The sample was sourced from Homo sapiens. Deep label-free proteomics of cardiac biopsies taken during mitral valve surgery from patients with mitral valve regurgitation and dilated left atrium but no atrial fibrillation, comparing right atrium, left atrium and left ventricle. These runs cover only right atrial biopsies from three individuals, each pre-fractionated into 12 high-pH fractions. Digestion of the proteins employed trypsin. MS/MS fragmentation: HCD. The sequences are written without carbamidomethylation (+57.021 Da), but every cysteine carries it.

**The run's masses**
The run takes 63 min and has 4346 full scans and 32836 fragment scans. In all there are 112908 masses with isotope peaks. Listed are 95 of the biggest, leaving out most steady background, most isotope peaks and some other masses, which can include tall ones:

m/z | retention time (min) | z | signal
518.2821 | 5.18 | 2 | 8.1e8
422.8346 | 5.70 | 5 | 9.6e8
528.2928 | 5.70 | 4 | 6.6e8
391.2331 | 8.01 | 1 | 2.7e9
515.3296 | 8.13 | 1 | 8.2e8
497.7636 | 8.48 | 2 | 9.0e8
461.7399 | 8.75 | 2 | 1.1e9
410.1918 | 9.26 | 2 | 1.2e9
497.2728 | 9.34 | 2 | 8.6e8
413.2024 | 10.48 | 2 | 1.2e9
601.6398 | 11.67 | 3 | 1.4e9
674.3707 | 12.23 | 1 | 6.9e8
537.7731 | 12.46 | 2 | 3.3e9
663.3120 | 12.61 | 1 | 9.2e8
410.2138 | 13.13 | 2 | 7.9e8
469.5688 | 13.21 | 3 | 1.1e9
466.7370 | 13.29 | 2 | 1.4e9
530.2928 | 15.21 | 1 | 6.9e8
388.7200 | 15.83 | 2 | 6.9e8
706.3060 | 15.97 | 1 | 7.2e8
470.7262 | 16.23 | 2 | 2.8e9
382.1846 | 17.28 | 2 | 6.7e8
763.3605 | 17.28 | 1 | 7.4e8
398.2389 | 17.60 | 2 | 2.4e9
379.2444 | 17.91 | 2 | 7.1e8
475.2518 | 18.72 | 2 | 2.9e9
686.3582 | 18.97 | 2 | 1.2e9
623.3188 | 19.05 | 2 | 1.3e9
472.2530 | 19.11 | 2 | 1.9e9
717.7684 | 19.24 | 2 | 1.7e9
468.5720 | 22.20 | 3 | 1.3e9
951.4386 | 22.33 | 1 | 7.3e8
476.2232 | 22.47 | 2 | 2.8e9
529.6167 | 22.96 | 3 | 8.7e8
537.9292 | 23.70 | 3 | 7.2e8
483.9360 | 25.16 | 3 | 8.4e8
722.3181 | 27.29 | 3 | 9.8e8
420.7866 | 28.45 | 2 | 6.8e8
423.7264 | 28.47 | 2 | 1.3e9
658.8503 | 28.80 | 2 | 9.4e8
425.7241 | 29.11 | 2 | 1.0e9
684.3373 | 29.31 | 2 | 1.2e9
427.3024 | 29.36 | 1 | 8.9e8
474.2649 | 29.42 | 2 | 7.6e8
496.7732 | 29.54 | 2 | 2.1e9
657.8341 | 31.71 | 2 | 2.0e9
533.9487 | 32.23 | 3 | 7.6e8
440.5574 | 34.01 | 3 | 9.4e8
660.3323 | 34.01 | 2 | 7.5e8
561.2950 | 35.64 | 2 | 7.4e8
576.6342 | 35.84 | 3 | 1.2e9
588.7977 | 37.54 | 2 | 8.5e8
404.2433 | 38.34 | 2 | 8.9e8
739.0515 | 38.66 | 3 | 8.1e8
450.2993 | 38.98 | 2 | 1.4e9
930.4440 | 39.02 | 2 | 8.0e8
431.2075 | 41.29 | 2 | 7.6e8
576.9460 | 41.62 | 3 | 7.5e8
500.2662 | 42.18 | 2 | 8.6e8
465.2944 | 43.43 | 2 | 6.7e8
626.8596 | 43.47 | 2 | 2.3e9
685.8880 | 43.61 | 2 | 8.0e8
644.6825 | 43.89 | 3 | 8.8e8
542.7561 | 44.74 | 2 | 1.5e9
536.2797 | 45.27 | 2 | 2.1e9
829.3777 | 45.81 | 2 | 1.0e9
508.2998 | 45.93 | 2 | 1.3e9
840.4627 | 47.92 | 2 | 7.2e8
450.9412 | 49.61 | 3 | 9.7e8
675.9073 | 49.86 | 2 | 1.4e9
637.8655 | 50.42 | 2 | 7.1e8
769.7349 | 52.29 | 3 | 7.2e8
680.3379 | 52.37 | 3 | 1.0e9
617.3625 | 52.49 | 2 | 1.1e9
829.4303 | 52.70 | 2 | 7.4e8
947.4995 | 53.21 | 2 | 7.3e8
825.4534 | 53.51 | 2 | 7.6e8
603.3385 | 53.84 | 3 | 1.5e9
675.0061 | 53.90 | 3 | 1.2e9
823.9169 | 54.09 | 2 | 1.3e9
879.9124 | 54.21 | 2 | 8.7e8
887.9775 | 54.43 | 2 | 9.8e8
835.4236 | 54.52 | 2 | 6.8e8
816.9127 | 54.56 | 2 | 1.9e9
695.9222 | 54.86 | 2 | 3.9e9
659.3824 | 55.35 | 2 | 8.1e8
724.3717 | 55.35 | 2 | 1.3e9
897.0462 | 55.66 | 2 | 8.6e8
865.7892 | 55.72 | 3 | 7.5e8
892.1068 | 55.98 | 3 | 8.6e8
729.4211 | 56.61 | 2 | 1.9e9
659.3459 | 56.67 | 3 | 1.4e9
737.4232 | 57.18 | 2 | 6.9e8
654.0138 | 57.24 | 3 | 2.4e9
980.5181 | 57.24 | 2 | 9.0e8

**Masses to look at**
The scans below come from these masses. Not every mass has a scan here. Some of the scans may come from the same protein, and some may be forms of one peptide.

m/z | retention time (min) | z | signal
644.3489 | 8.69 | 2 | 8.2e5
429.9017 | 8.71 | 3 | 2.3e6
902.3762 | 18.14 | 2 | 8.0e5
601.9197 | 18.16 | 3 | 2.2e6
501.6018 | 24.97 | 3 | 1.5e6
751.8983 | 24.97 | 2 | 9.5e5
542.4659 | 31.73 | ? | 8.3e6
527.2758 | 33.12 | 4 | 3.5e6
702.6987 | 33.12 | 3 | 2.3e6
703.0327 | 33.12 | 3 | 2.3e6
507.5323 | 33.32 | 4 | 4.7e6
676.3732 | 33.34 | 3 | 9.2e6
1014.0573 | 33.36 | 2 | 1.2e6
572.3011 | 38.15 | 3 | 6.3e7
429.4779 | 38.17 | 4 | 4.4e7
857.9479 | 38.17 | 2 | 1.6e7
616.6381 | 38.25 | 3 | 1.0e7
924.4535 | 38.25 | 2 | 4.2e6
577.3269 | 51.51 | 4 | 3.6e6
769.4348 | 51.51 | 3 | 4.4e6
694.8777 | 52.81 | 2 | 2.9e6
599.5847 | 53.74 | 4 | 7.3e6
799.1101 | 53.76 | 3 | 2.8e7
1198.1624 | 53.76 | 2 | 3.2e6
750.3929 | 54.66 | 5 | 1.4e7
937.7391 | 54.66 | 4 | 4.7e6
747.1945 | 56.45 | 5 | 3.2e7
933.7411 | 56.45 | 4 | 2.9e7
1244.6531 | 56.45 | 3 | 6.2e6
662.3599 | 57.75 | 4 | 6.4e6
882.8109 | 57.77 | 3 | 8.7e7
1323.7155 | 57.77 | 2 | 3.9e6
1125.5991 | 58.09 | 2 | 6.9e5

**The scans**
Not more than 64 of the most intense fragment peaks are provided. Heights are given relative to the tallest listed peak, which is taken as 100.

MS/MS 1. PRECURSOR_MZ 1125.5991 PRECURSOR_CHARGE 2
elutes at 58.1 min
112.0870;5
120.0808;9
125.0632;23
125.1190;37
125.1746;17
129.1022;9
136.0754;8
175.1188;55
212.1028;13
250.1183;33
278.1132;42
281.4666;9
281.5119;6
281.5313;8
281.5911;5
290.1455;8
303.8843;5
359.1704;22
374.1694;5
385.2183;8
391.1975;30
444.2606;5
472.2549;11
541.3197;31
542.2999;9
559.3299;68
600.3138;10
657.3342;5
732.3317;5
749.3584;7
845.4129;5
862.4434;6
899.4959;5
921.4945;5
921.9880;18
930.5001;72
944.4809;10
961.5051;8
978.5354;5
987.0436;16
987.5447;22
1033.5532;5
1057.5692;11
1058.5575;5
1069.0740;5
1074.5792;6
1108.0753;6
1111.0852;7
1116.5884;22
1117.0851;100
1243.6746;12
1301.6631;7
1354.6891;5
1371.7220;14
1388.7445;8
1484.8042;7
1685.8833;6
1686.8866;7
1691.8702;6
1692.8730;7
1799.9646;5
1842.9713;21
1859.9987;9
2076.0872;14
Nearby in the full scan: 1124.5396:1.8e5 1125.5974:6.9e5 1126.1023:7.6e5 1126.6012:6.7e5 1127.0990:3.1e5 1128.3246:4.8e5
Fragment matches:
1117.0851 parent-NH3++
930.5001 y16++
559.3299 y4
175.1188 y1
278.1132 b2
250.1183 a2
541.3197 y4-H2O
391.1975 b3
1116.5884 parent-H2O++
359.1704 int(PNF)
987.5447 y17++ 13C
1842.9713 y16-NH3
921.9880 y16-NH3++
987.0436 y17++
1371.7220 y12-NH3
2076.0872 b18
212.1028 int(PN)
1057.5692 y9-NH3
472.2549 int(LPNF)
600.3138 int(PNFIQ)
944.4809 y8-NH3
1859.9987 y16
120.0808 imm. F
542.2999 y4-NH3
385.2183 int(DLR)
136.0754 imm. Y
1388.7445 y12
290.1455 y2
961.5051 y8
1484.8042 y13-NH3
1692.8730 b15 13C
749.3584 b6
1691.8702 b15
1074.5792 y9
862.4434 b7
845.4129 b7-NH3
374.1694 b3-NH3
921.4945 y16-H2O++
732.3317 b6-NH3
657.3342 y5-NH3
978.5354 y17-NH3++
112.0870 imm. R-NH3
Peptide call: NYLPNFIQSVLSSIDLRDR
Posterior probability: 99%

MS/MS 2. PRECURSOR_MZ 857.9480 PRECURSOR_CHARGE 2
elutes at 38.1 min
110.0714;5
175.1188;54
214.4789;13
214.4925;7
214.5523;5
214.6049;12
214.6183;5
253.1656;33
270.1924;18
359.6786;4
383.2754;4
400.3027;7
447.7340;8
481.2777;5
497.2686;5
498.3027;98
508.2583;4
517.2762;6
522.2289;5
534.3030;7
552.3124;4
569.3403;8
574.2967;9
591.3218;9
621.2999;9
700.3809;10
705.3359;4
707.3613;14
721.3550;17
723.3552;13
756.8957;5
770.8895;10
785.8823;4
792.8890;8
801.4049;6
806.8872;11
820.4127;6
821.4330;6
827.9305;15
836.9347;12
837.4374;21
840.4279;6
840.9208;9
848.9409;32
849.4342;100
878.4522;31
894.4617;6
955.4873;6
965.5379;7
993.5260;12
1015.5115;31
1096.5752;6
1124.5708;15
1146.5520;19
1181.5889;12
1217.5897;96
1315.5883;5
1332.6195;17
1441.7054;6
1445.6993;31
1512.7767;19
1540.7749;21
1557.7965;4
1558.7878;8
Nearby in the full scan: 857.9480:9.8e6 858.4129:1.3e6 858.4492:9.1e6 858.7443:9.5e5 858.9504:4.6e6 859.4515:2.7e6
Fragment matches:
849.4342 parent-NH3++
498.3027 b4
1217.5897 y11
175.1188 y1
253.1656 b2-NH3
848.9409 parent-H2O++
1015.5115 y9
878.4522 y8
1445.6993 y13
1540.7749 b14
837.4374 b7
1512.7767 a14
1146.5520 y10
270.1924 b2
721.3550 b13++
1332.6195 y12
1124.5708 b10
723.3552 y13++
993.5260 b9
1181.5889 b11
770.8895 b14++
700.3809 b6
591.3218 y5
574.2967 y5-NH3
569.3403 b5
447.7340 b8++
792.8890 y14-NH3++
965.5379 a9
534.3030 y4
820.4127 b7-NH3
517.2762 y4-NH3
1441.7054 b13
821.4330 y7
801.4049 y14++
894.4617 b8
1096.5752 a10
1315.5883 y12-NH3
497.2686 b9++
481.2777 b4-NH3
110.0714 imm. H
552.3124 b5-NH3
705.3359 y6-NH3
508.2583 y9++
383.2754 b3
Peptide call: IRIDAMHGVMGPYVR
Posterior probability: 99%

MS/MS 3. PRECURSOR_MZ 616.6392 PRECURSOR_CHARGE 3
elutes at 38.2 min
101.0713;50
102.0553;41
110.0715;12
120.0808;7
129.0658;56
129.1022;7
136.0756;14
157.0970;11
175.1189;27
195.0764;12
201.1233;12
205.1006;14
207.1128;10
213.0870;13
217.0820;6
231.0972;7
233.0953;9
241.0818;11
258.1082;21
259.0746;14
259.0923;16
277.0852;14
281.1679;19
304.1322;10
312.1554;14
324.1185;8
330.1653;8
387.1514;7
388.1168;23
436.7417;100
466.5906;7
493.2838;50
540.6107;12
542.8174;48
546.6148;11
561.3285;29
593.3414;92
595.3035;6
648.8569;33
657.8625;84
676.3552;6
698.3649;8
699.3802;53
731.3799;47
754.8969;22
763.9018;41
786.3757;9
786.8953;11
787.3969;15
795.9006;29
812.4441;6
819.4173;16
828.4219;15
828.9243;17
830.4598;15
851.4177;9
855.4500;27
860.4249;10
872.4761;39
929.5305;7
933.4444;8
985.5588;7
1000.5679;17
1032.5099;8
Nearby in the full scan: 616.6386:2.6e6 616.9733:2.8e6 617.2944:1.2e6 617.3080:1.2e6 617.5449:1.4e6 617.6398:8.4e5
Fragment matches:
436.7417 y7++
593.3414 y10++
657.8625 y11++
129.0658 b2
699.3802 y12-CH4SO++
101.0713 a2
493.2838 y8++
542.8174 y9++
731.3799 y12++
102.0553 imm. E
763.9018 y13-CH4SO++
872.4761 y7
648.8569 y11-H2O++
795.9006 y13++
561.3285 y4
855.4500 y7-NH3
175.1189 y1
258.1082 b3
281.1679 y4++
828.9243 y14-CH4SO++ 13C
259.0923 int(EE)
828.4219 y14-CH4SO++
787.3969 y13-H2O++ 13C
277.0852 int(EM[Oxidation])
312.1554 int(PVD)
259.0746 int(EM[Oxidation]-H2O)
213.0870 int(ET-H2O)
201.1233 int(TV)
241.0818 int(EE-H2O)
786.8953 y13-H2O++
860.4249 y14++
851.4177 y14-H2O++
698.3649 int(PVDVMR)
330.1653 y5-NH3++
985.5588 y8
231.0972 int(ET)
387.1514 b4
676.3552 y5
595.3035 parent-CH4SO+++
Peptide call: GAEEM[Oxidation]ETVIPVDVMRR
Posterior probability: 99%

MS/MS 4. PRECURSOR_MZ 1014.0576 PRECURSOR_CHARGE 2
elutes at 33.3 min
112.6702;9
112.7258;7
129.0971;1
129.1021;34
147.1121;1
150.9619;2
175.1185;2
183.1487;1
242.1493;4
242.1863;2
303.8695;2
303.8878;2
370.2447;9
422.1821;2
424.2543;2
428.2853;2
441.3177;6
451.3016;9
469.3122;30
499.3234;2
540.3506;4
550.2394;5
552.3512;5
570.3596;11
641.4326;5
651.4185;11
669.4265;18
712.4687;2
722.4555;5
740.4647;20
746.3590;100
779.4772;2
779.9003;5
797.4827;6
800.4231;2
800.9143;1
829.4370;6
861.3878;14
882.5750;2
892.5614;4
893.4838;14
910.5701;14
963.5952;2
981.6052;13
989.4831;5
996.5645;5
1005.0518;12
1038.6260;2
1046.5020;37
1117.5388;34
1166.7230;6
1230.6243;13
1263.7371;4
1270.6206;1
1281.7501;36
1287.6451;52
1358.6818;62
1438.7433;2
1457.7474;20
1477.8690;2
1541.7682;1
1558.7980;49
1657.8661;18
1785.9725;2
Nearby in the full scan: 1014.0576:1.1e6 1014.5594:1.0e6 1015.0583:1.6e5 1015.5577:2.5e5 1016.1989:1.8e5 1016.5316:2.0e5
Fragment matches:
746.3590 y6
1358.6818 y13
1287.6451 y12
1558.7980 y15
1046.5020 y9
1281.7501 b14
1117.5388 y10
469.3122 b5
740.4647 b8
1457.7474 y14
1657.8661 y16
669.4265 b7
861.3878 y7
893.4838 y17++
910.5701 b10
981.6052 b11
1230.6243 y11
1005.0518 parent-H2O++
570.3596 b6
651.4185 b7-H2O
370.2447 b4
451.3016 b5-H2O
797.4827 b9
829.4370 y16++
441.3177 a5
1166.7230 b13
550.2394 y4
552.3512 b6-H2O
722.4555 b8-H2O
641.4326 a7
989.4831 y8
779.9003 y15++
242.1493 b3
1263.7371 b14-H2O
892.5614 b10-H2O
422.1821 y3
428.2853 int(KVTV)
882.5750 a10
242.1863 int(IK)
963.5952 b11-H2O
175.1185 y1
1038.6260 b12
712.4687 a8
1785.9725 y17
779.4772 b9-H2O
1477.8690 b16
1270.6206 y12-NH3
1541.7682 y15-NH3
Peptide call: AGIKVTVAGLAGKDPVQCSR
Posterior probability: 99%

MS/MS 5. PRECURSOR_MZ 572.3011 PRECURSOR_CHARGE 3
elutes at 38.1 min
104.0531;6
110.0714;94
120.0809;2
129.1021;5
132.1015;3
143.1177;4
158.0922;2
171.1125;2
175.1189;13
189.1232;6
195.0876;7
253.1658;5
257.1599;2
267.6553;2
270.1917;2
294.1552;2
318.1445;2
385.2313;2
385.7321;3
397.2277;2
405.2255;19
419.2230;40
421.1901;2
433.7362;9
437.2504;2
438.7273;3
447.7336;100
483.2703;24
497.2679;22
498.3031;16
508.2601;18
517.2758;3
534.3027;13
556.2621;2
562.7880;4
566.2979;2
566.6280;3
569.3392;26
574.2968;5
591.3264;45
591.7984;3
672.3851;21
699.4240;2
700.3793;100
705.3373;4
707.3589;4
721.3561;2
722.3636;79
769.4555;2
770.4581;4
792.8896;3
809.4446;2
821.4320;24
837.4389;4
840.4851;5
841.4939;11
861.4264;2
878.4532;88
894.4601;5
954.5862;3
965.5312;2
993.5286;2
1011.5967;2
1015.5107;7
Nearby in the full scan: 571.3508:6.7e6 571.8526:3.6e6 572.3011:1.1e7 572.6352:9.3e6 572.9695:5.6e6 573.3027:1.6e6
The same neutral mass as scan 2, in a different charge state and at about the same time. Recurring here: scan 2's b13++, y1, y4, y5, y7, y8, y9 and y9++.
Fragment matches:
700.3793 b6
447.7336 b8++
110.0714 imm. H
878.4532 y8
722.3636 y6
591.3264 y5
419.2230 b7++
569.3392 b5
821.4320 y7
497.2679 b9++
672.3851 a6
508.2601 y9++
498.3031 b4
534.3027 y4
175.1189 y1
195.0876 int(HG)
1015.5107 y9
104.0531 imm. M
574.2968 y5-NH3
253.1658 b2-NH3
894.4601 b8
562.7880 b10++
837.4389 b7
705.3373 y6-NH3
792.8896 y14-NH3++
517.2758 y4-NH3
566.6280 parent-NH3+++
438.7273 b8-H2O++
809.4446 a7
318.1445 int(GPY)
257.1599 y2-NH3
270.1917 b2
267.6553 y4++
861.4264 y8-NH3
965.5312 a9
294.1552 int(HGV)
721.3561 b13++
993.5286 b9
566.2979 parent-H2O+++
437.2504 y3
158.0922 y1-NH3
Peptide call: IRIDAMHGVMGPYVR
Posterior probability: 99%

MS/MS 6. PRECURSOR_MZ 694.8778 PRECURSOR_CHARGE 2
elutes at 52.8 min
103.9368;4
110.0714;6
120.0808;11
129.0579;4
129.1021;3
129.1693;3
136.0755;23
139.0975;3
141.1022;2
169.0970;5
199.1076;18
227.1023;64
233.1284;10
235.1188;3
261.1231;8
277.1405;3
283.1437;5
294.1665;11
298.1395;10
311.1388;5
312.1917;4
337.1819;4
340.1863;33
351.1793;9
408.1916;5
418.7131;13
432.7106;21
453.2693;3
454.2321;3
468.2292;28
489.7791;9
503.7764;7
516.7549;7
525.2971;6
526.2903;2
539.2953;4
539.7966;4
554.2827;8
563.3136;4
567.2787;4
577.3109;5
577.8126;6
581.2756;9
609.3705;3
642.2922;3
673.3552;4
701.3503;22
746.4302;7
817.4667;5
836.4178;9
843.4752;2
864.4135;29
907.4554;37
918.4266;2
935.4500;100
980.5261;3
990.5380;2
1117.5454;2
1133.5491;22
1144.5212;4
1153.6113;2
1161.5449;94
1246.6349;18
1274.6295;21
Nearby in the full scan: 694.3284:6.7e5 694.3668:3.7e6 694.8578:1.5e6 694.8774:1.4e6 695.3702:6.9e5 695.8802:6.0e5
Fragment matches: nothing assigned
Peptide call: no reliable match

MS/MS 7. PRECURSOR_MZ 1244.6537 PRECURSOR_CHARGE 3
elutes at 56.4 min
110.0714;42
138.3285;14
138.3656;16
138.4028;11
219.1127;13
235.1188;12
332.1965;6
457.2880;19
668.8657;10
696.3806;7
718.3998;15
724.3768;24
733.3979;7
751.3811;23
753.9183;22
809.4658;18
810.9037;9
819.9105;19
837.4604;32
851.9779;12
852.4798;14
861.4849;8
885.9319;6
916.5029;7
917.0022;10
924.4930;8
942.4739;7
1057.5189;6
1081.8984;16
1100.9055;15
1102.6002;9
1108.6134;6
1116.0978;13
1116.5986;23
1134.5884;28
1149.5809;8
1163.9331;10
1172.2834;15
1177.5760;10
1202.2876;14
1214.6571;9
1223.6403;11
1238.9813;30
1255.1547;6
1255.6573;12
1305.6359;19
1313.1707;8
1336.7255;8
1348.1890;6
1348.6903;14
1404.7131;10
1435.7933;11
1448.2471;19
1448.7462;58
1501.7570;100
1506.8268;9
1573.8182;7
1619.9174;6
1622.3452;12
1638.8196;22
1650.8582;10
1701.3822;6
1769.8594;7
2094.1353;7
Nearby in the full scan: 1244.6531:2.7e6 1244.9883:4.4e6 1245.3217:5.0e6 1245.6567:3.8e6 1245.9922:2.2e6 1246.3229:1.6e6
Fragment matches:
1501.7570 y14
1448.7462 y27++ 13C
110.0714 imm. H
837.4604 b8
1238.9813 parent-NH3+++
724.3768 b7
751.3811 y14++
1116.5986 b21++ 13C
753.9183 b15++
1638.8196 y15
819.9105 y15++
1448.2471 y27++
457.2880 y4
1305.6359 y12
809.4658 a8
718.3998 b14++
1348.6903 y25++ 13C
852.4798 b17-H2O++ 13C
219.1127 b2
1116.0978 b21++
235.1188 int(PH)
851.9779 b17-H2O++
1255.6573 y23++ 13C
1223.6403 b12
1435.7933 b14
1177.5760 y10
668.8657 b13++
917.0022 b18-H2O++ 13C
1404.7131 y13
1506.8268 b15
810.9037 y15-H2O++
924.4930 b9
1336.7255 b13
733.3979 y6
2094.1353 b20
696.3806 a7
916.5029 b18-H2O++
1573.8182 b30++
1769.8594 y16
1108.6134 b11
332.1965 b3
1619.9174 b16
1255.1547 y23++
1348.1890 y25++
Peptide call: AFLTGPHISLADLVAITELMHPVGAGCQVFEGRPK
Posterior probability: 99%

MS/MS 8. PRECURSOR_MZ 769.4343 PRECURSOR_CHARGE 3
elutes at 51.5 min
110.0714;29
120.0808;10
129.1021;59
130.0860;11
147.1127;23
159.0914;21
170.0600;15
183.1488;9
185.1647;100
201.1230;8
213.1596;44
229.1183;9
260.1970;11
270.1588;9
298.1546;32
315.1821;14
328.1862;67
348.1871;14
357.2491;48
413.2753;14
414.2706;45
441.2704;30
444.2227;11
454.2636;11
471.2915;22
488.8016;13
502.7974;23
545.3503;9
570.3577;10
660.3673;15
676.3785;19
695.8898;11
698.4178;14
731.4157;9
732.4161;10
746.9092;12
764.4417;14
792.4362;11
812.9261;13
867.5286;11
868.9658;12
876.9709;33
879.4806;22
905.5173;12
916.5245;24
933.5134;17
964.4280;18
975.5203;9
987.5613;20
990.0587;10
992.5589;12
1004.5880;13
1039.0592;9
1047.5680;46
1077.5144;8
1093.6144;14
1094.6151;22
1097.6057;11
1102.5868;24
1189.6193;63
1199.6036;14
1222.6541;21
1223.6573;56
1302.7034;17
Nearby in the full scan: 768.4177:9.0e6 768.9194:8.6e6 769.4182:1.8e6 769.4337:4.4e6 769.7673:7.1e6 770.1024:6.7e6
Fragment matches:
185.1647 a2
328.1862 b3
1189.6193 y11
129.1021 y1-H2O
357.2491 y3
1047.5680 y19++
213.1596 b2
876.9709 y16++
441.2704 b4
110.0714 imm. H
1102.5868 y10
916.5245 y8
502.7974 b9++
147.1127 y1
471.2915 y4
987.5613 y9
933.5134 y17++
1302.7034 y12
660.3673 b12++
413.2753 a4
698.4178 y6
1004.5880 b9
812.9261 y15++
868.9658 b16++
867.5286 b8
695.8898 b13++
454.2636 y4-NH3
130.0860 y1-NH3
260.1970 y2
570.3577 y5
120.0808 imm. F
990.0587 y18++
975.5203 b18++
1039.0592 y19-NH3++
229.1183 int(DL)
201.1230 int(LS)
Peptide call: IVDLIKGQHLSDAFAQVNPLK
Posterior probability: 99%

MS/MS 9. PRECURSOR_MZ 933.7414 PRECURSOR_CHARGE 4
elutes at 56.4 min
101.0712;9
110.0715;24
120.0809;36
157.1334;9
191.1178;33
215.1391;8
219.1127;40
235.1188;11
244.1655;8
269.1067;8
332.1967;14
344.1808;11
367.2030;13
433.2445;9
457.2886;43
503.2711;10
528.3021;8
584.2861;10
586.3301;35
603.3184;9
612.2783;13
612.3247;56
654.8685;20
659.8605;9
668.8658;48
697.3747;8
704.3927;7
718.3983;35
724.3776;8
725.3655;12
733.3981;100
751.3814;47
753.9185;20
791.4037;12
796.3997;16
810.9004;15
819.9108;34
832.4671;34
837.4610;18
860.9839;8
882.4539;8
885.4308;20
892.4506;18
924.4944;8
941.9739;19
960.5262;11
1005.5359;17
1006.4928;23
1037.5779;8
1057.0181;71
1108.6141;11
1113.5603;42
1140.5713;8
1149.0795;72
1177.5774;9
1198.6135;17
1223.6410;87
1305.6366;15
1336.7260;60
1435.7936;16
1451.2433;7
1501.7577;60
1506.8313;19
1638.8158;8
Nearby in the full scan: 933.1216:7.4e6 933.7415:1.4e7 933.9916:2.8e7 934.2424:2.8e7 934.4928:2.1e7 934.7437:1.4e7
The same neutral mass as scan 7, in a different charge state and at about the same time. Shared peaks include that scan's y4, y6, y10, y12, y14, y14++, y15 and y15++.
Fragment matches:
733.3981 y6
1223.6410 b12
1149.0795 y21++
1057.0181 y19++
1336.7260 b13
1501.7577 y14
612.3247 b12++
668.8658 b13++
751.3814 y14++
457.2886 y4
1113.5603 y20++
219.1127 b2
120.0809 imm. F
718.3983 b14++
586.3301 y5
819.9108 y15++
832.4671 y7
191.1178 a2
110.0715 imm. H
1006.4928 y18++
885.4308 y16++
753.9185 b15++
1506.8313 b15
941.9739 y17++
837.4610 b8
1198.6135 y22++
1435.7936 b14
1305.6366 y12
810.9004 y15-H2O++
332.1967 b3
367.2030 y6++
960.5262 y8
235.1188 int(PH)
1108.6141 b11
344.1808 int(ITE)
1177.5774 y10
603.3184 b12-H2O++
433.2445 b4
659.8605 b13-H2O++
101.0712 imm. Q
1140.5713 y21-NH3++
244.1655 y2
269.1067 int(MH)
1037.5779 b10
724.3776 b7
860.9839 b17++
1638.8158 y15
215.1391 int(LT)
924.4944 b9
Peptide call: AFLTGPHISLADLVAITELMHPVGAGCQVFEGRPK
Posterior probability: 99%

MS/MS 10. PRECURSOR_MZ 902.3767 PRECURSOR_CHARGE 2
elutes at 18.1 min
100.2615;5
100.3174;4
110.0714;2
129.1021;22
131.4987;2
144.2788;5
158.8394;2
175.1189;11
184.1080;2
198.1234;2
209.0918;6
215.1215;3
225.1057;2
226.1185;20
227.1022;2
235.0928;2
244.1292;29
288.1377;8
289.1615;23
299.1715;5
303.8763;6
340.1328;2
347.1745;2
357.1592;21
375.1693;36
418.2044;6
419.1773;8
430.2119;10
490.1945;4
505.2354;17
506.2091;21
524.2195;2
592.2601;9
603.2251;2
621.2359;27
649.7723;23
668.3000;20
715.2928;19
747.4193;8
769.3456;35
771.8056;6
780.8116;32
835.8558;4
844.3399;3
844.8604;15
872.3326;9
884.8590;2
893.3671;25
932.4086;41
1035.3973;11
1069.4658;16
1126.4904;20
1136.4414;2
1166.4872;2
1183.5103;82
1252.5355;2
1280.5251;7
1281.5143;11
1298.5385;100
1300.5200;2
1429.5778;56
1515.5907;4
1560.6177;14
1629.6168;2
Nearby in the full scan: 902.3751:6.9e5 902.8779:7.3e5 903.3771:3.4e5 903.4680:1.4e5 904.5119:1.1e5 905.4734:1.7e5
Fragment matches:
1298.5385 y11
1183.5103 y10
1429.5778 y12
932.4086 y7
375.1693 b3
769.3456 y6
780.8116 y13++
244.1292 b2
621.2359 b5
893.3671 parent-H2O++
289.1615 y2
649.7723 y11++
357.1592 b3-H2O
506.2091 b4
668.3000 y5
1126.4904 y9
226.1185 b2-H2O
715.2928 y12++
505.2354 y4
1069.4658 y8
844.8604 y14++
1560.6177 y13
175.1189 y1
1035.3973 b9
592.2601 y10++
872.3326 b8
1280.5251 y11-H2O
771.8056 y13-H2O++
418.2044 y3
835.8558 y14-H2O++
1515.5907 b13
844.3399 a8
1166.4872 y10-NH3
1136.4414 b10
347.1745 a3
603.2251 b5-H2O
1629.6168 b14
227.1022 b2-NH3
110.0714 imm. H
Peptide call: DKMMN[Deamidated]GGHYTYSENR
Posterior probability: 99%

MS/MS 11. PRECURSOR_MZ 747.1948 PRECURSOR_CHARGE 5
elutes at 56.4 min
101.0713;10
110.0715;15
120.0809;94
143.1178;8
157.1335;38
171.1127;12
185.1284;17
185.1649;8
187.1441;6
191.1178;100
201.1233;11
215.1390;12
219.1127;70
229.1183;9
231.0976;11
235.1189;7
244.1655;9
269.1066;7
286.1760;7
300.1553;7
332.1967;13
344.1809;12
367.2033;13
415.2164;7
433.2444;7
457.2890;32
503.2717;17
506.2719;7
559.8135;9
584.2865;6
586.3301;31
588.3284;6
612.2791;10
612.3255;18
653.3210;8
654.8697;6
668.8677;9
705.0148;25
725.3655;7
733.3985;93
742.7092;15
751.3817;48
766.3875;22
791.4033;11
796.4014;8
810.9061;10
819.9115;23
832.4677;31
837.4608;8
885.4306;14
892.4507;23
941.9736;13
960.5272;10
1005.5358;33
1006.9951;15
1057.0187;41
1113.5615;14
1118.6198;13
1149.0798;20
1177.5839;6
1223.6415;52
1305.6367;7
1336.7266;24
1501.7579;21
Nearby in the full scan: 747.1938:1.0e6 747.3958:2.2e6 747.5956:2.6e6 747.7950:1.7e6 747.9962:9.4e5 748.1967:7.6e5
The same neutral mass as scan 9, at another charge and at about the same time. The peaks in common include scan 9's y14, y14++, y15++, y16++, y17++, y19++, y20++ and y21++.
Fragment matches:
191.1178 a2
120.0809 imm. F
733.3985 y6
219.1127 b2
1223.6415 b12
751.3817 y14++
1057.0187 y19++
157.1335 int(LA-CO)
457.2890 y4
586.3301 y5
832.4677 y7
705.0148 y19+++
1336.7266 b13
819.9115 y15++
766.3875 y21+++
1501.7579 y14
1149.0798 y21++
612.3255 b12++
185.1284 int(LA)
742.7092 y20+++
110.0715 imm. H
1113.5615 y20++
885.4306 y16++
332.1967 b3
941.9736 y17++
367.2033 y6++
344.1809 int(ITE)
215.1390 int(LT)
171.1127 int(VA)
201.1233 int(IS)
231.0976 int(TE)
101.0713 imm. Q
810.9061 y15-H2O++
960.5272 y8
229.1183 int(DL)
244.1655 y2
668.8677 b13++
837.4608 b8
653.3210 y12++
143.1178 int(VA-CO)
1305.6367 y12
235.1189 int(PH)
433.2444 b4
269.1066 int(MH)
300.1553 int(LAD)
415.2164 int(AITE)
286.1760 int(AIT)
1177.5839 y10
187.1441 int(LT-CO)
Peptide call: AFLTGPHISLADLVAITELMHPVGAGCQVFEGRPK
Posterior probability: 99%

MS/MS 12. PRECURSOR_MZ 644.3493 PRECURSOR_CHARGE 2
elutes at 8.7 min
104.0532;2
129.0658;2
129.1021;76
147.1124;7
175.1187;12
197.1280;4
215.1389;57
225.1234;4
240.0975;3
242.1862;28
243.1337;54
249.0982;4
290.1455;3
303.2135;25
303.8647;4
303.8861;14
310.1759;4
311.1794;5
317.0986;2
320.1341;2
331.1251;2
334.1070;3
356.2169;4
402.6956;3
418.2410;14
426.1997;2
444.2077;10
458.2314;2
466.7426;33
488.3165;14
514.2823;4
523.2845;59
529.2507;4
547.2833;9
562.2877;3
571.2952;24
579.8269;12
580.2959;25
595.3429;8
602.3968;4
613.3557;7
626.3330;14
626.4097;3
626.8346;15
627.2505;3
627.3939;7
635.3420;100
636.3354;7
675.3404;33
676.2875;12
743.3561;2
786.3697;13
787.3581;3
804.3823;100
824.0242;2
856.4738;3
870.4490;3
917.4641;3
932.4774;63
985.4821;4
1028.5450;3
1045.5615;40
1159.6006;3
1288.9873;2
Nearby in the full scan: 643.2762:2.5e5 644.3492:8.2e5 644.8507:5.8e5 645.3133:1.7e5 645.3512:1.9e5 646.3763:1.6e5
Fragment matches:
635.3420 parent-H2O++
804.3823 y6
129.1021 y1-H2O
932.4774 y7
523.2845 y8++
215.1389 a2
243.1337 b2
1045.5615 y8
675.3404 y5
466.7426 y7++
242.1862 int(LK)
303.2135 y2
571.2952 b9++
418.2410 y3
786.3697 y6-H2O
579.8269 y9++
547.2833 y4
595.3429 b5-H2O
613.3557 b5
147.1124 y1
514.2823 y8-H2O++
356.2169 b3
985.4821 b8
225.1234 b2-H2O
787.3581 y6-NH3
870.4490 b7
402.6956 y6++
562.2877 b9-H2O++
1028.5450 y8-NH3
458.2314 y7-NH3++
Peptide call: EILKEQEN[Deamidated]RK
Posterior probability: 99%

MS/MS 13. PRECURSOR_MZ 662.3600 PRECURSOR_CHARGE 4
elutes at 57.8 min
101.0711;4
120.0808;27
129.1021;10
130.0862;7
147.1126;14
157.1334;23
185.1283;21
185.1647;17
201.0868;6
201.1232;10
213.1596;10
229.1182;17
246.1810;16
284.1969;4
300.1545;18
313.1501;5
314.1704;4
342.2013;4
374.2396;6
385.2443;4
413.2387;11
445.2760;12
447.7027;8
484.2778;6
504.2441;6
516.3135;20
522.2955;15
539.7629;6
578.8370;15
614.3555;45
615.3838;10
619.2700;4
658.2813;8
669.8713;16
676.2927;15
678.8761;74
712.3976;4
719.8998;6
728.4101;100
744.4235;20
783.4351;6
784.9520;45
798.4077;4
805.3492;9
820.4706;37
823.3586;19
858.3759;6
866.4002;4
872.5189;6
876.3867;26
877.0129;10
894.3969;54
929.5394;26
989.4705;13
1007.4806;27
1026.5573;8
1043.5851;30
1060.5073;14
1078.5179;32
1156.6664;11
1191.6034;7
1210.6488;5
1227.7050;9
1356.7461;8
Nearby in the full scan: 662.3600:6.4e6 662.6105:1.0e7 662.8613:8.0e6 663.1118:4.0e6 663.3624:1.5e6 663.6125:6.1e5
Fragment matches:
728.4101 y14++
678.8761 y13++
894.3969 b9
614.3555 y12++
784.9520 y15++
820.4706 y16++
1078.5179 b11
1043.5851 y10
120.0808 imm. F
1007.4806 b10
876.3867 b9-H2O
929.5394 y9
157.1334 int(AL-CO)
185.1283 int(AL)
744.4235 y7
516.3135 y5
823.3586 b8
300.1545 int(VEA)
229.1182 int(VE)
185.1647 int(IV-CO)
669.8713 y13-H2O++
246.1810 y2
578.8370 y11++
676.2927 b7
522.2955 y10++
1060.5073 b11-H2O
147.1126 y1
989.4705 b10-H2O
445.2760 y4
1156.6664 y11
413.2387 int(AIVE)
615.3838 y6
129.1021 y1-H2O
201.1232 int(VE-CO)
213.1596 int(IV)
877.0129 y17++
1227.7050 y12
805.3492 b8-H2O
1026.5573 y10-NH3
658.2813 b7-H2O
1356.7461 y13
1191.6034 b12
130.0862 y1-NH3
719.8998 y14-NH3++
374.2396 y3
201.0868 int(EA)
872.5189 y8
313.1501 b4
342.2013 int(IVE)
866.4002 a9
284.1969 int(AIV)
101.0711 imm. Q
619.2700 int(PGTSFE)
314.1704 int(EAL)
Peptide call: GPGTSFEFALAIVEALNGKEVAAQVK
Posterior probability: 85%
Not ruled out: PGGTSFEFALAIVEALNGKEVAAQVK (10%)
These differ by one swap of neighbours.

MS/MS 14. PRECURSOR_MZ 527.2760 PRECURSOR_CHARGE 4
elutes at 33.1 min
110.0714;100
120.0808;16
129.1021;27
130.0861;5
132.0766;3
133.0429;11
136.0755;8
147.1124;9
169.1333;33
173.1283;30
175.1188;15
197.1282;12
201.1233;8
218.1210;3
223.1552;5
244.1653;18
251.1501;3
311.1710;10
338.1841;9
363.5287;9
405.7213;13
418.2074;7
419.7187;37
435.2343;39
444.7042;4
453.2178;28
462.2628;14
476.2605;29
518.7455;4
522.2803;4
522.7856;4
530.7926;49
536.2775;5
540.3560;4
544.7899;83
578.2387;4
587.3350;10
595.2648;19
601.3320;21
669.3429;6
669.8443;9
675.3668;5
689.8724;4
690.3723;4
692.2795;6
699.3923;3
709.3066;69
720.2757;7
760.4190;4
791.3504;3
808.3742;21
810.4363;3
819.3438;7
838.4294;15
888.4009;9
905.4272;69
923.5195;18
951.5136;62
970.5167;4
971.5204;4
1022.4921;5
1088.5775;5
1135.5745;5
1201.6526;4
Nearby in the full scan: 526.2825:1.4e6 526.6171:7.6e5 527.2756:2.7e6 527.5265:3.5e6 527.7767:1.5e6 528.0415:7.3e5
Fragment matches:
110.0714 imm. H
544.7899 b9++
709.3066 y5
905.4272 y7
951.5136 b8
435.2343 y3
419.7187 b7++
169.1333 int(PV-CO)
476.2605 b8++
453.2178 y7++
601.3320 b10++
808.3742 y6
595.2648 y4
923.5195 a8
838.4294 b7
175.1188 y1
197.1282 int(PV)
133.0429 imm. C(cam)
311.1710 int(PVN)
363.5287 b9+++
338.1841 y2
888.4009 y7-NH3
136.0755 imm. Y
418.2074 y3-NH3
692.2795 y5-NH3
675.3668 b6
1088.5775 b9
223.1552 int(LH-CO)
536.2775 b9-NH3++
1201.6526 b10
444.7042 y7-NH3++
578.2387 y4-NH3
251.1501 int(LH)
699.3923 b12++
810.4363 a7
791.3504 y6-NH3
218.1210 y3++
Peptide call: HRLGPNYLHIPVNCPYR
Posterior probability: 98%

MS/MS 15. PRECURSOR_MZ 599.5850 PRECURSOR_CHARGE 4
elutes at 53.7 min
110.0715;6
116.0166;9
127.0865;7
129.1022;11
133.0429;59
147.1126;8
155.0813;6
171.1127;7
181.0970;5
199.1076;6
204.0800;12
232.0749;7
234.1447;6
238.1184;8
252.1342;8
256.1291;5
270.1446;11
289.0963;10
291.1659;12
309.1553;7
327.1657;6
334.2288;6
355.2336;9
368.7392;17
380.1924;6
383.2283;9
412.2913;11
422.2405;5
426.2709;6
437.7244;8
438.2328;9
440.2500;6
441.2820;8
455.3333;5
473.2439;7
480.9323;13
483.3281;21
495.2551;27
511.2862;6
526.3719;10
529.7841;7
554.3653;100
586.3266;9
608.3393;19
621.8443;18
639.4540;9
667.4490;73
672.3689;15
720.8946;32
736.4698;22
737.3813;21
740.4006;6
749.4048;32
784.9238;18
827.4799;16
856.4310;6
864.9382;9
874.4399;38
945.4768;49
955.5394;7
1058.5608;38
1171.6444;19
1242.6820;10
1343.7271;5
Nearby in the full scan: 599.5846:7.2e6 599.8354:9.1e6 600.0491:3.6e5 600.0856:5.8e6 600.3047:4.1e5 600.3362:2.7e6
Fragment matches:
554.3653 b6
667.4490 b7
133.0429 imm. C(cam)
945.4768 y9
1058.5608 y10
874.4399 y8
720.8946 y14++
749.4048 y15++
495.2551 y5
737.3813 y7
483.3281 b5
608.3393 y6
1171.6444 y11
784.9238 y16++
621.8443 y12++
827.4799 b8
672.3689 y13++
480.9323 y14+++
204.0800 int(CA-CO)
291.1659 y3
412.2913 b4
129.1022 y1-H2O
270.1446 int(PTA)
289.0963 int(CAG)
526.3719 a6
1242.6820 y12
864.9382 y17++
639.4540 a7
355.2336 int(GLIA)
383.2283 int(PTAL)
438.2328 y4
586.3266 y11++
238.1184 int(GPT-H2O)
252.1342 int(PTA-H2O)
437.7244 y8++
147.1126 y1
127.0865 int(GP-CO)
171.1127 int(GL)
232.0749 int(CA)
529.7841 y10++
955.5394 b10
473.2439 y9++
380.1924 int(HEI)
740.4006 y15-H2O++
199.1076 int(PT)
234.1447 y2
327.1657 int(AGPT)
110.0715 imm. H
334.2288 b7++
856.4310 y8-H2O
155.0813 int(GP)
1343.7271 y13
256.1291 int(GPT)
181.0970 int(PT-H2O)
455.3333 a5
Peptide call: KGLIAAICAGPTALLAHEIGFGSK
Posterior probability: 99%

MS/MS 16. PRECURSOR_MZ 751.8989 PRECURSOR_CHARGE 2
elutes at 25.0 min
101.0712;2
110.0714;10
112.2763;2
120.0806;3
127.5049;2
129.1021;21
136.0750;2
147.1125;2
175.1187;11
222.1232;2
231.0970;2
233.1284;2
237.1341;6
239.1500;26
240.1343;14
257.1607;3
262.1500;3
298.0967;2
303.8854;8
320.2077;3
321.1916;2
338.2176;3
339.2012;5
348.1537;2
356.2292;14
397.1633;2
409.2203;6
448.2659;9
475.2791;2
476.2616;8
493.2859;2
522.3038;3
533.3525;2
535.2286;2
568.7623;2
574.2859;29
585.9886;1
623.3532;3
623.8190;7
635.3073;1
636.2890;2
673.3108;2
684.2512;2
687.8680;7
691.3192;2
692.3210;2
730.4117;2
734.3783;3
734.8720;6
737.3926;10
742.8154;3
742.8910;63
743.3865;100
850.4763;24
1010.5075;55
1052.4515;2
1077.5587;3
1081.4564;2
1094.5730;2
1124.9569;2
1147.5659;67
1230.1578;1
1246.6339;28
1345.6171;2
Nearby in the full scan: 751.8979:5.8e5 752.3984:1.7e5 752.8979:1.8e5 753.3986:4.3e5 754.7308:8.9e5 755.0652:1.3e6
Fragment matches:
743.3865 parent-NH3++
1147.5659 y9
742.8910 parent-H2O++
1010.5075 y8
574.2859 y9++
1246.6339 y10
239.1500 b2-H2O
850.4763 y7
240.1343 b2-NH3
356.2292 b3
175.1187 y1
737.3926 y6
110.0714 imm. H
476.2616 b4-NH3
623.8190 y10++
687.8680 y11++
409.2203 y3
237.1341 int(VH)
339.2012 b3-NH3
120.0806 imm. F
522.3038 y4
262.1500 y2
623.3532 y5
338.2176 b3-H2O
257.1607 b2
1077.5587 b9-NH3
101.0712 a1
475.2791 b4-H2O
636.2890 b5-NH3
1094.5730 b9
493.2859 b4
397.1633 int(VHC)
298.0967 int(HC)
635.3073 b5-H2O
Peptide call: QKVHCLNTLFSR
Posterior probability: 99%

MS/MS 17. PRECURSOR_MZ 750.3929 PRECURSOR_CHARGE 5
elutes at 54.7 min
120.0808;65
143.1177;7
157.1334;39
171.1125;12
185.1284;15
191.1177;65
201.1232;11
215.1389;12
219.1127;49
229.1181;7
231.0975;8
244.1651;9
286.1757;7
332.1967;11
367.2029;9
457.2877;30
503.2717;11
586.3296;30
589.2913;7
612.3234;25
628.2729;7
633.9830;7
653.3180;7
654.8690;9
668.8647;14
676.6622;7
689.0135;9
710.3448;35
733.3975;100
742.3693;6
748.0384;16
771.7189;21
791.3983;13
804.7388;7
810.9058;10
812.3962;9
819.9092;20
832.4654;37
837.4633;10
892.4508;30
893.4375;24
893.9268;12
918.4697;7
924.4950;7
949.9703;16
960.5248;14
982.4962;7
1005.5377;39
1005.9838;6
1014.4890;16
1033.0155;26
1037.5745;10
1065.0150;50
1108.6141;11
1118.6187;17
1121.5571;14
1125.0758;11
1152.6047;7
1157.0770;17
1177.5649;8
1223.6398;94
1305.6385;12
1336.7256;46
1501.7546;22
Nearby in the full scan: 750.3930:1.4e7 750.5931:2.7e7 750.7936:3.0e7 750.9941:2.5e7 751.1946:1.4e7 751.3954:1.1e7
Against scan 7, this peptide measures about 15.99 Da heavier. Recurring here: scan 7's b12, b13, b13++, y4, y6, y12, y14 and y15++.
Fragment matches:
733.3975 y6
1223.6398 b12
191.1177 a2
120.0808 imm. F
1065.0150 y19++
219.1127 b2
1336.7256 b13
157.1334 int(LA-CO)
832.4654 y7
710.3448 y19+++
586.3296 y5
457.2877 y4
1033.0155 y19-CH4SO++
612.3234 b12++
1501.7546 y14
771.7189 y21+++
819.9092 y15++
1157.0770 y21++
748.0384 y20+++
1014.4890 y18++
949.9703 y17++
185.1284 int(LA)
1121.5571 y20++
668.8647 b13++
960.5248 y8
171.1125 int(VA)
1305.6385 y12
215.1389 int(LT)
1125.0758 y21-CH4SO++
201.1232 int(IS)
1108.6141 b11
332.1967 b3
1037.5745 b10
810.9058 y15-H2O++
837.4633 b8
244.1651 y2
367.2029 y6++
231.0975 int(TE)
653.3180 y12++
143.1177 int(VA-CO)
982.4962 y18-CH4SO++
804.7388 y22+++
229.1181 int(DL)
924.4950 b9
676.6622 y18+++
589.2913 y10++
286.1757 int(AIT)
1005.9838 y18-NH3++
742.3693 y14-H2O++
Peptide call: AFLTGPHISLADLVAITELM[Oxidation]HPVGAGCQVFEGRPK
Posterior probability: 99%

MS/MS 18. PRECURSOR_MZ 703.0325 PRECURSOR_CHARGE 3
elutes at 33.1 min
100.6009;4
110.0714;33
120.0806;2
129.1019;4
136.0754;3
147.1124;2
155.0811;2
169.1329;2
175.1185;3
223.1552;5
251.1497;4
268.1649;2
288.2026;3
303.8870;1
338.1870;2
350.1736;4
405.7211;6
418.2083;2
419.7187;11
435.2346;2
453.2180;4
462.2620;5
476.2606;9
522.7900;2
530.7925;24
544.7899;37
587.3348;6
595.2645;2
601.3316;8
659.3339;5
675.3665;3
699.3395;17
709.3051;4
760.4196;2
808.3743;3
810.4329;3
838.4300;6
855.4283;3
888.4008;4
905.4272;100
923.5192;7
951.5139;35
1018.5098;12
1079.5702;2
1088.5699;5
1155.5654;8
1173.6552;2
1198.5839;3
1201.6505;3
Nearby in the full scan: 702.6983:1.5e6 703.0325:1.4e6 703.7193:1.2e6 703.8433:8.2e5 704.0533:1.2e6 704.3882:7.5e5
Fragment matches:
905.4272 y7
544.7899 b9++
951.5139 b8
110.0714 imm. H
1018.5098 y8
419.7187 b7++
476.2606 b8++
601.3316 b10++
1155.5654 y9
923.5192 a8
838.4300 b7
1088.5699 b9
223.1552 int(LH-CO)
709.3051 y5
453.2180 y7++
888.4008 y7-NH3
251.1497 int(LH)
136.0754 imm. Y
175.1185 y1
810.4329 a7
808.3743 y6
1201.6505 b10
675.3665 b6
1173.6552 a10
435.2346 y3
268.1649 int(LGP)
155.0811 int(GP)
595.2645 y4
418.2083 y3-NH3
Peptide call: HRLGPNYLHIPVNCPYR selected as M+1
Posterior probability: 98%

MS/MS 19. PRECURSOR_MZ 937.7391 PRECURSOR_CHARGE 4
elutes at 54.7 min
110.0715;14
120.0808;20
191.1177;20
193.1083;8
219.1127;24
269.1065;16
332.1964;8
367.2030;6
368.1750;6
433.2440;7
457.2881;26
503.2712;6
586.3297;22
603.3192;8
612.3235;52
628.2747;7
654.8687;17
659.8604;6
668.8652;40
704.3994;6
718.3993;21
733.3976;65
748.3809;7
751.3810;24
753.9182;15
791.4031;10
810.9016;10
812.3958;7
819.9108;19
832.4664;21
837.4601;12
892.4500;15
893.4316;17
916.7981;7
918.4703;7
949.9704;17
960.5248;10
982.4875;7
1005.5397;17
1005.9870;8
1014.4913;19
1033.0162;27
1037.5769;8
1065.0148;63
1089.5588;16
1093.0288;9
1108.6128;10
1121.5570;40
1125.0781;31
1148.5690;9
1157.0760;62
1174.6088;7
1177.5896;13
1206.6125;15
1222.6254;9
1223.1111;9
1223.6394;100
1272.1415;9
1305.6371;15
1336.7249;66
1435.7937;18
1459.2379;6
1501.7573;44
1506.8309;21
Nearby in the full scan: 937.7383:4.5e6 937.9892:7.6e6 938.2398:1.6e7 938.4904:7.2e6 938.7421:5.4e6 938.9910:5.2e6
Same neutral mass as scan 17, at another charge and at about the same time. Recurring here: that scan's y12, y14, y15++, y17++, y18++, y19++, y20++ and y21++.
Fragment matches:
1223.6394 b12
1336.7249 b13
733.3976 y6
1065.0148 y19++
1157.0760 y21++
612.3235 b12++
1501.7573 y14
1121.5570 y20++
668.8652 b13++
1125.0781 y21-CH4SO++
1033.0162 y19-CH4SO++
457.2881 y4
751.3810 y14++
219.1127 b2
586.3297 y5
1506.8309 b15
832.4664 y7
718.3993 b14++
191.1177 a2
120.0808 imm. F
1014.4913 y18++
819.9108 y15++
1435.7937 b14
949.9704 y17++
893.4316 y16++
1089.5588 y20-CH4SO++
1305.6371 y12
1206.6125 y22++
753.9182 b15++
110.0715 imm. H
837.4601 b8
1108.6128 b11
810.9016 y15-H2O++
960.5248 y8
1148.5690 y21-NH3++
1037.5769 b10
332.1964 b3
603.3192 b12-H2O++
1005.9870 y18-NH3++
982.4875 y18-CH4SO++
1174.6088 y22-CH4SO++
433.2440 b4
659.8604 b13-H2O++
367.2030 y6++
Peptide call: AFLTGPHISLADLVAITELM[Oxidation]HPVGAGCQVFEGRPK
Posterior probability: 99%

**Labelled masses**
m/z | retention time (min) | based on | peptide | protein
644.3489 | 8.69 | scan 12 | EILKEQEN[Deamidated]RK | PARK7
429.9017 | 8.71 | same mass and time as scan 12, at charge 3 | EILKEQEN[Deamidated]RK | PARK7
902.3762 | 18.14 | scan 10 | DKMMN[Deamidated]GGHYTYSENR | PARK7
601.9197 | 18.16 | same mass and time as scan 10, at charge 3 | DKMMN[Deamidated]GGHYTYSENR | PARK7
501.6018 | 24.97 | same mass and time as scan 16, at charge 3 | QKVHCLNTLFSR | DDX6
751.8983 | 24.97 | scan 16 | QKVHCLNTLFSR | DDX6
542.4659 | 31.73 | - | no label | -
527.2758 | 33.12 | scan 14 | HRLGPNYLHIPVNCPYR | CAT
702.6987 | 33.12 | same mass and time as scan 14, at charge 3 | HRLGPNYLHIPVNCPYR | CAT
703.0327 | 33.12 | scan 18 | HRLGPNYLHIPVNCPYR selected as M+1 | CAT
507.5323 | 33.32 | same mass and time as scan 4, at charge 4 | AGIKVTVAGLAGKDPVQCSR | PARK7
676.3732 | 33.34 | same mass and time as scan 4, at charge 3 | AGIKVTVAGLAGKDPVQCSR | PARK7
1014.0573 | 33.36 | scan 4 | AGIKVTVAGLAGKDPVQCSR | PARK7
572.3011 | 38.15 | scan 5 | IRIDAMHGVMGPYVR | PGM5
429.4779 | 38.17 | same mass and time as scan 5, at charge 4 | IRIDAMHGVMGPYVR | PGM5
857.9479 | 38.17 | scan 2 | IRIDAMHGVMGPYVR | PGM5
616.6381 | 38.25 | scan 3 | GAEEM[Oxidation]ETVIPVDVMRR | PARK7
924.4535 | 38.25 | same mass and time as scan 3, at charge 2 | GAEEM[Oxidation]ETVIPVDVMRR | PARK7
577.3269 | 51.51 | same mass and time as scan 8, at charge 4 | IVDLIKGQHLSDAFAQVNPLK | GSTT1
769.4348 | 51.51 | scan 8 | IVDLIKGQHLSDAFAQVNPLK | GSTT1
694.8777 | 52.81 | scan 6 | no label | -
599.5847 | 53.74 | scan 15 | KGLIAAICAGPTALLAHEIGFGSK | PARK7
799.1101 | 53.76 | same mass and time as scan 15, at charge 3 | KGLIAAICAGPTALLAHEIGFGSK | PARK7
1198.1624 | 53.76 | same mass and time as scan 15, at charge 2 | KGLIAAICAGPTALLAHEIGFGSK | PARK7
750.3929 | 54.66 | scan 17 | AFLTGPHISLADLVAITELM[Oxidation]HPVGAGCQVFEGRPK | GSTT1
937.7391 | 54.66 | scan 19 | AFLTGPHISLADLVAITELM[Oxidation]HPVGAGCQVFEGRPK | GSTT1
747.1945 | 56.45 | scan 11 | AFLTGPHISLADLVAITELMHPVGAGCQVFEGRPK | GSTT1
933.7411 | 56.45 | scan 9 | AFLTGPHISLADLVAITELMHPVGAGCQVFEGRPK | GSTT1
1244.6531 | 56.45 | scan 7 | AFLTGPHISLADLVAITELMHPVGAGCQVFEGRPK | GSTT1
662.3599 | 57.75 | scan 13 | GPGTSFEFALAIVEALNGKEVAAQVK | PARK7
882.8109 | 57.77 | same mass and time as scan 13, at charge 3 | GPGTSFEFALAIVEALNGKEVAAQVK | PARK7
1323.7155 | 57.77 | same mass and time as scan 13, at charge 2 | GPGTSFEFALAIVEALNGKEVAAQVK | PARK7
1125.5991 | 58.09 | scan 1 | NYLPNFIQSVLSSIDLRDR | PGM5

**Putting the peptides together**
- Scans 1, 2 and 5: 2 peptides of Phosphoglucomutase-like protein 5 (PGM5, Q15124). These scans cover residues 39-57 and 225-239 of its 567 residues.
- Scans 3, 4, 10, 12, 13 and 15: 6 peptides of Parkinson disease protein 7 (PARK7, Q99497). These scans cover residues 13-48, 90-122, 131-145 and 157-182 of its 189 residues.
- Scans 7, 8, 9, 11, 17 and 19: 2 peptides of Glutathione S-transferase theta-1 (GSTT1, P30711). These scans cover residues 32-52 and 156-190 of its 240 residues.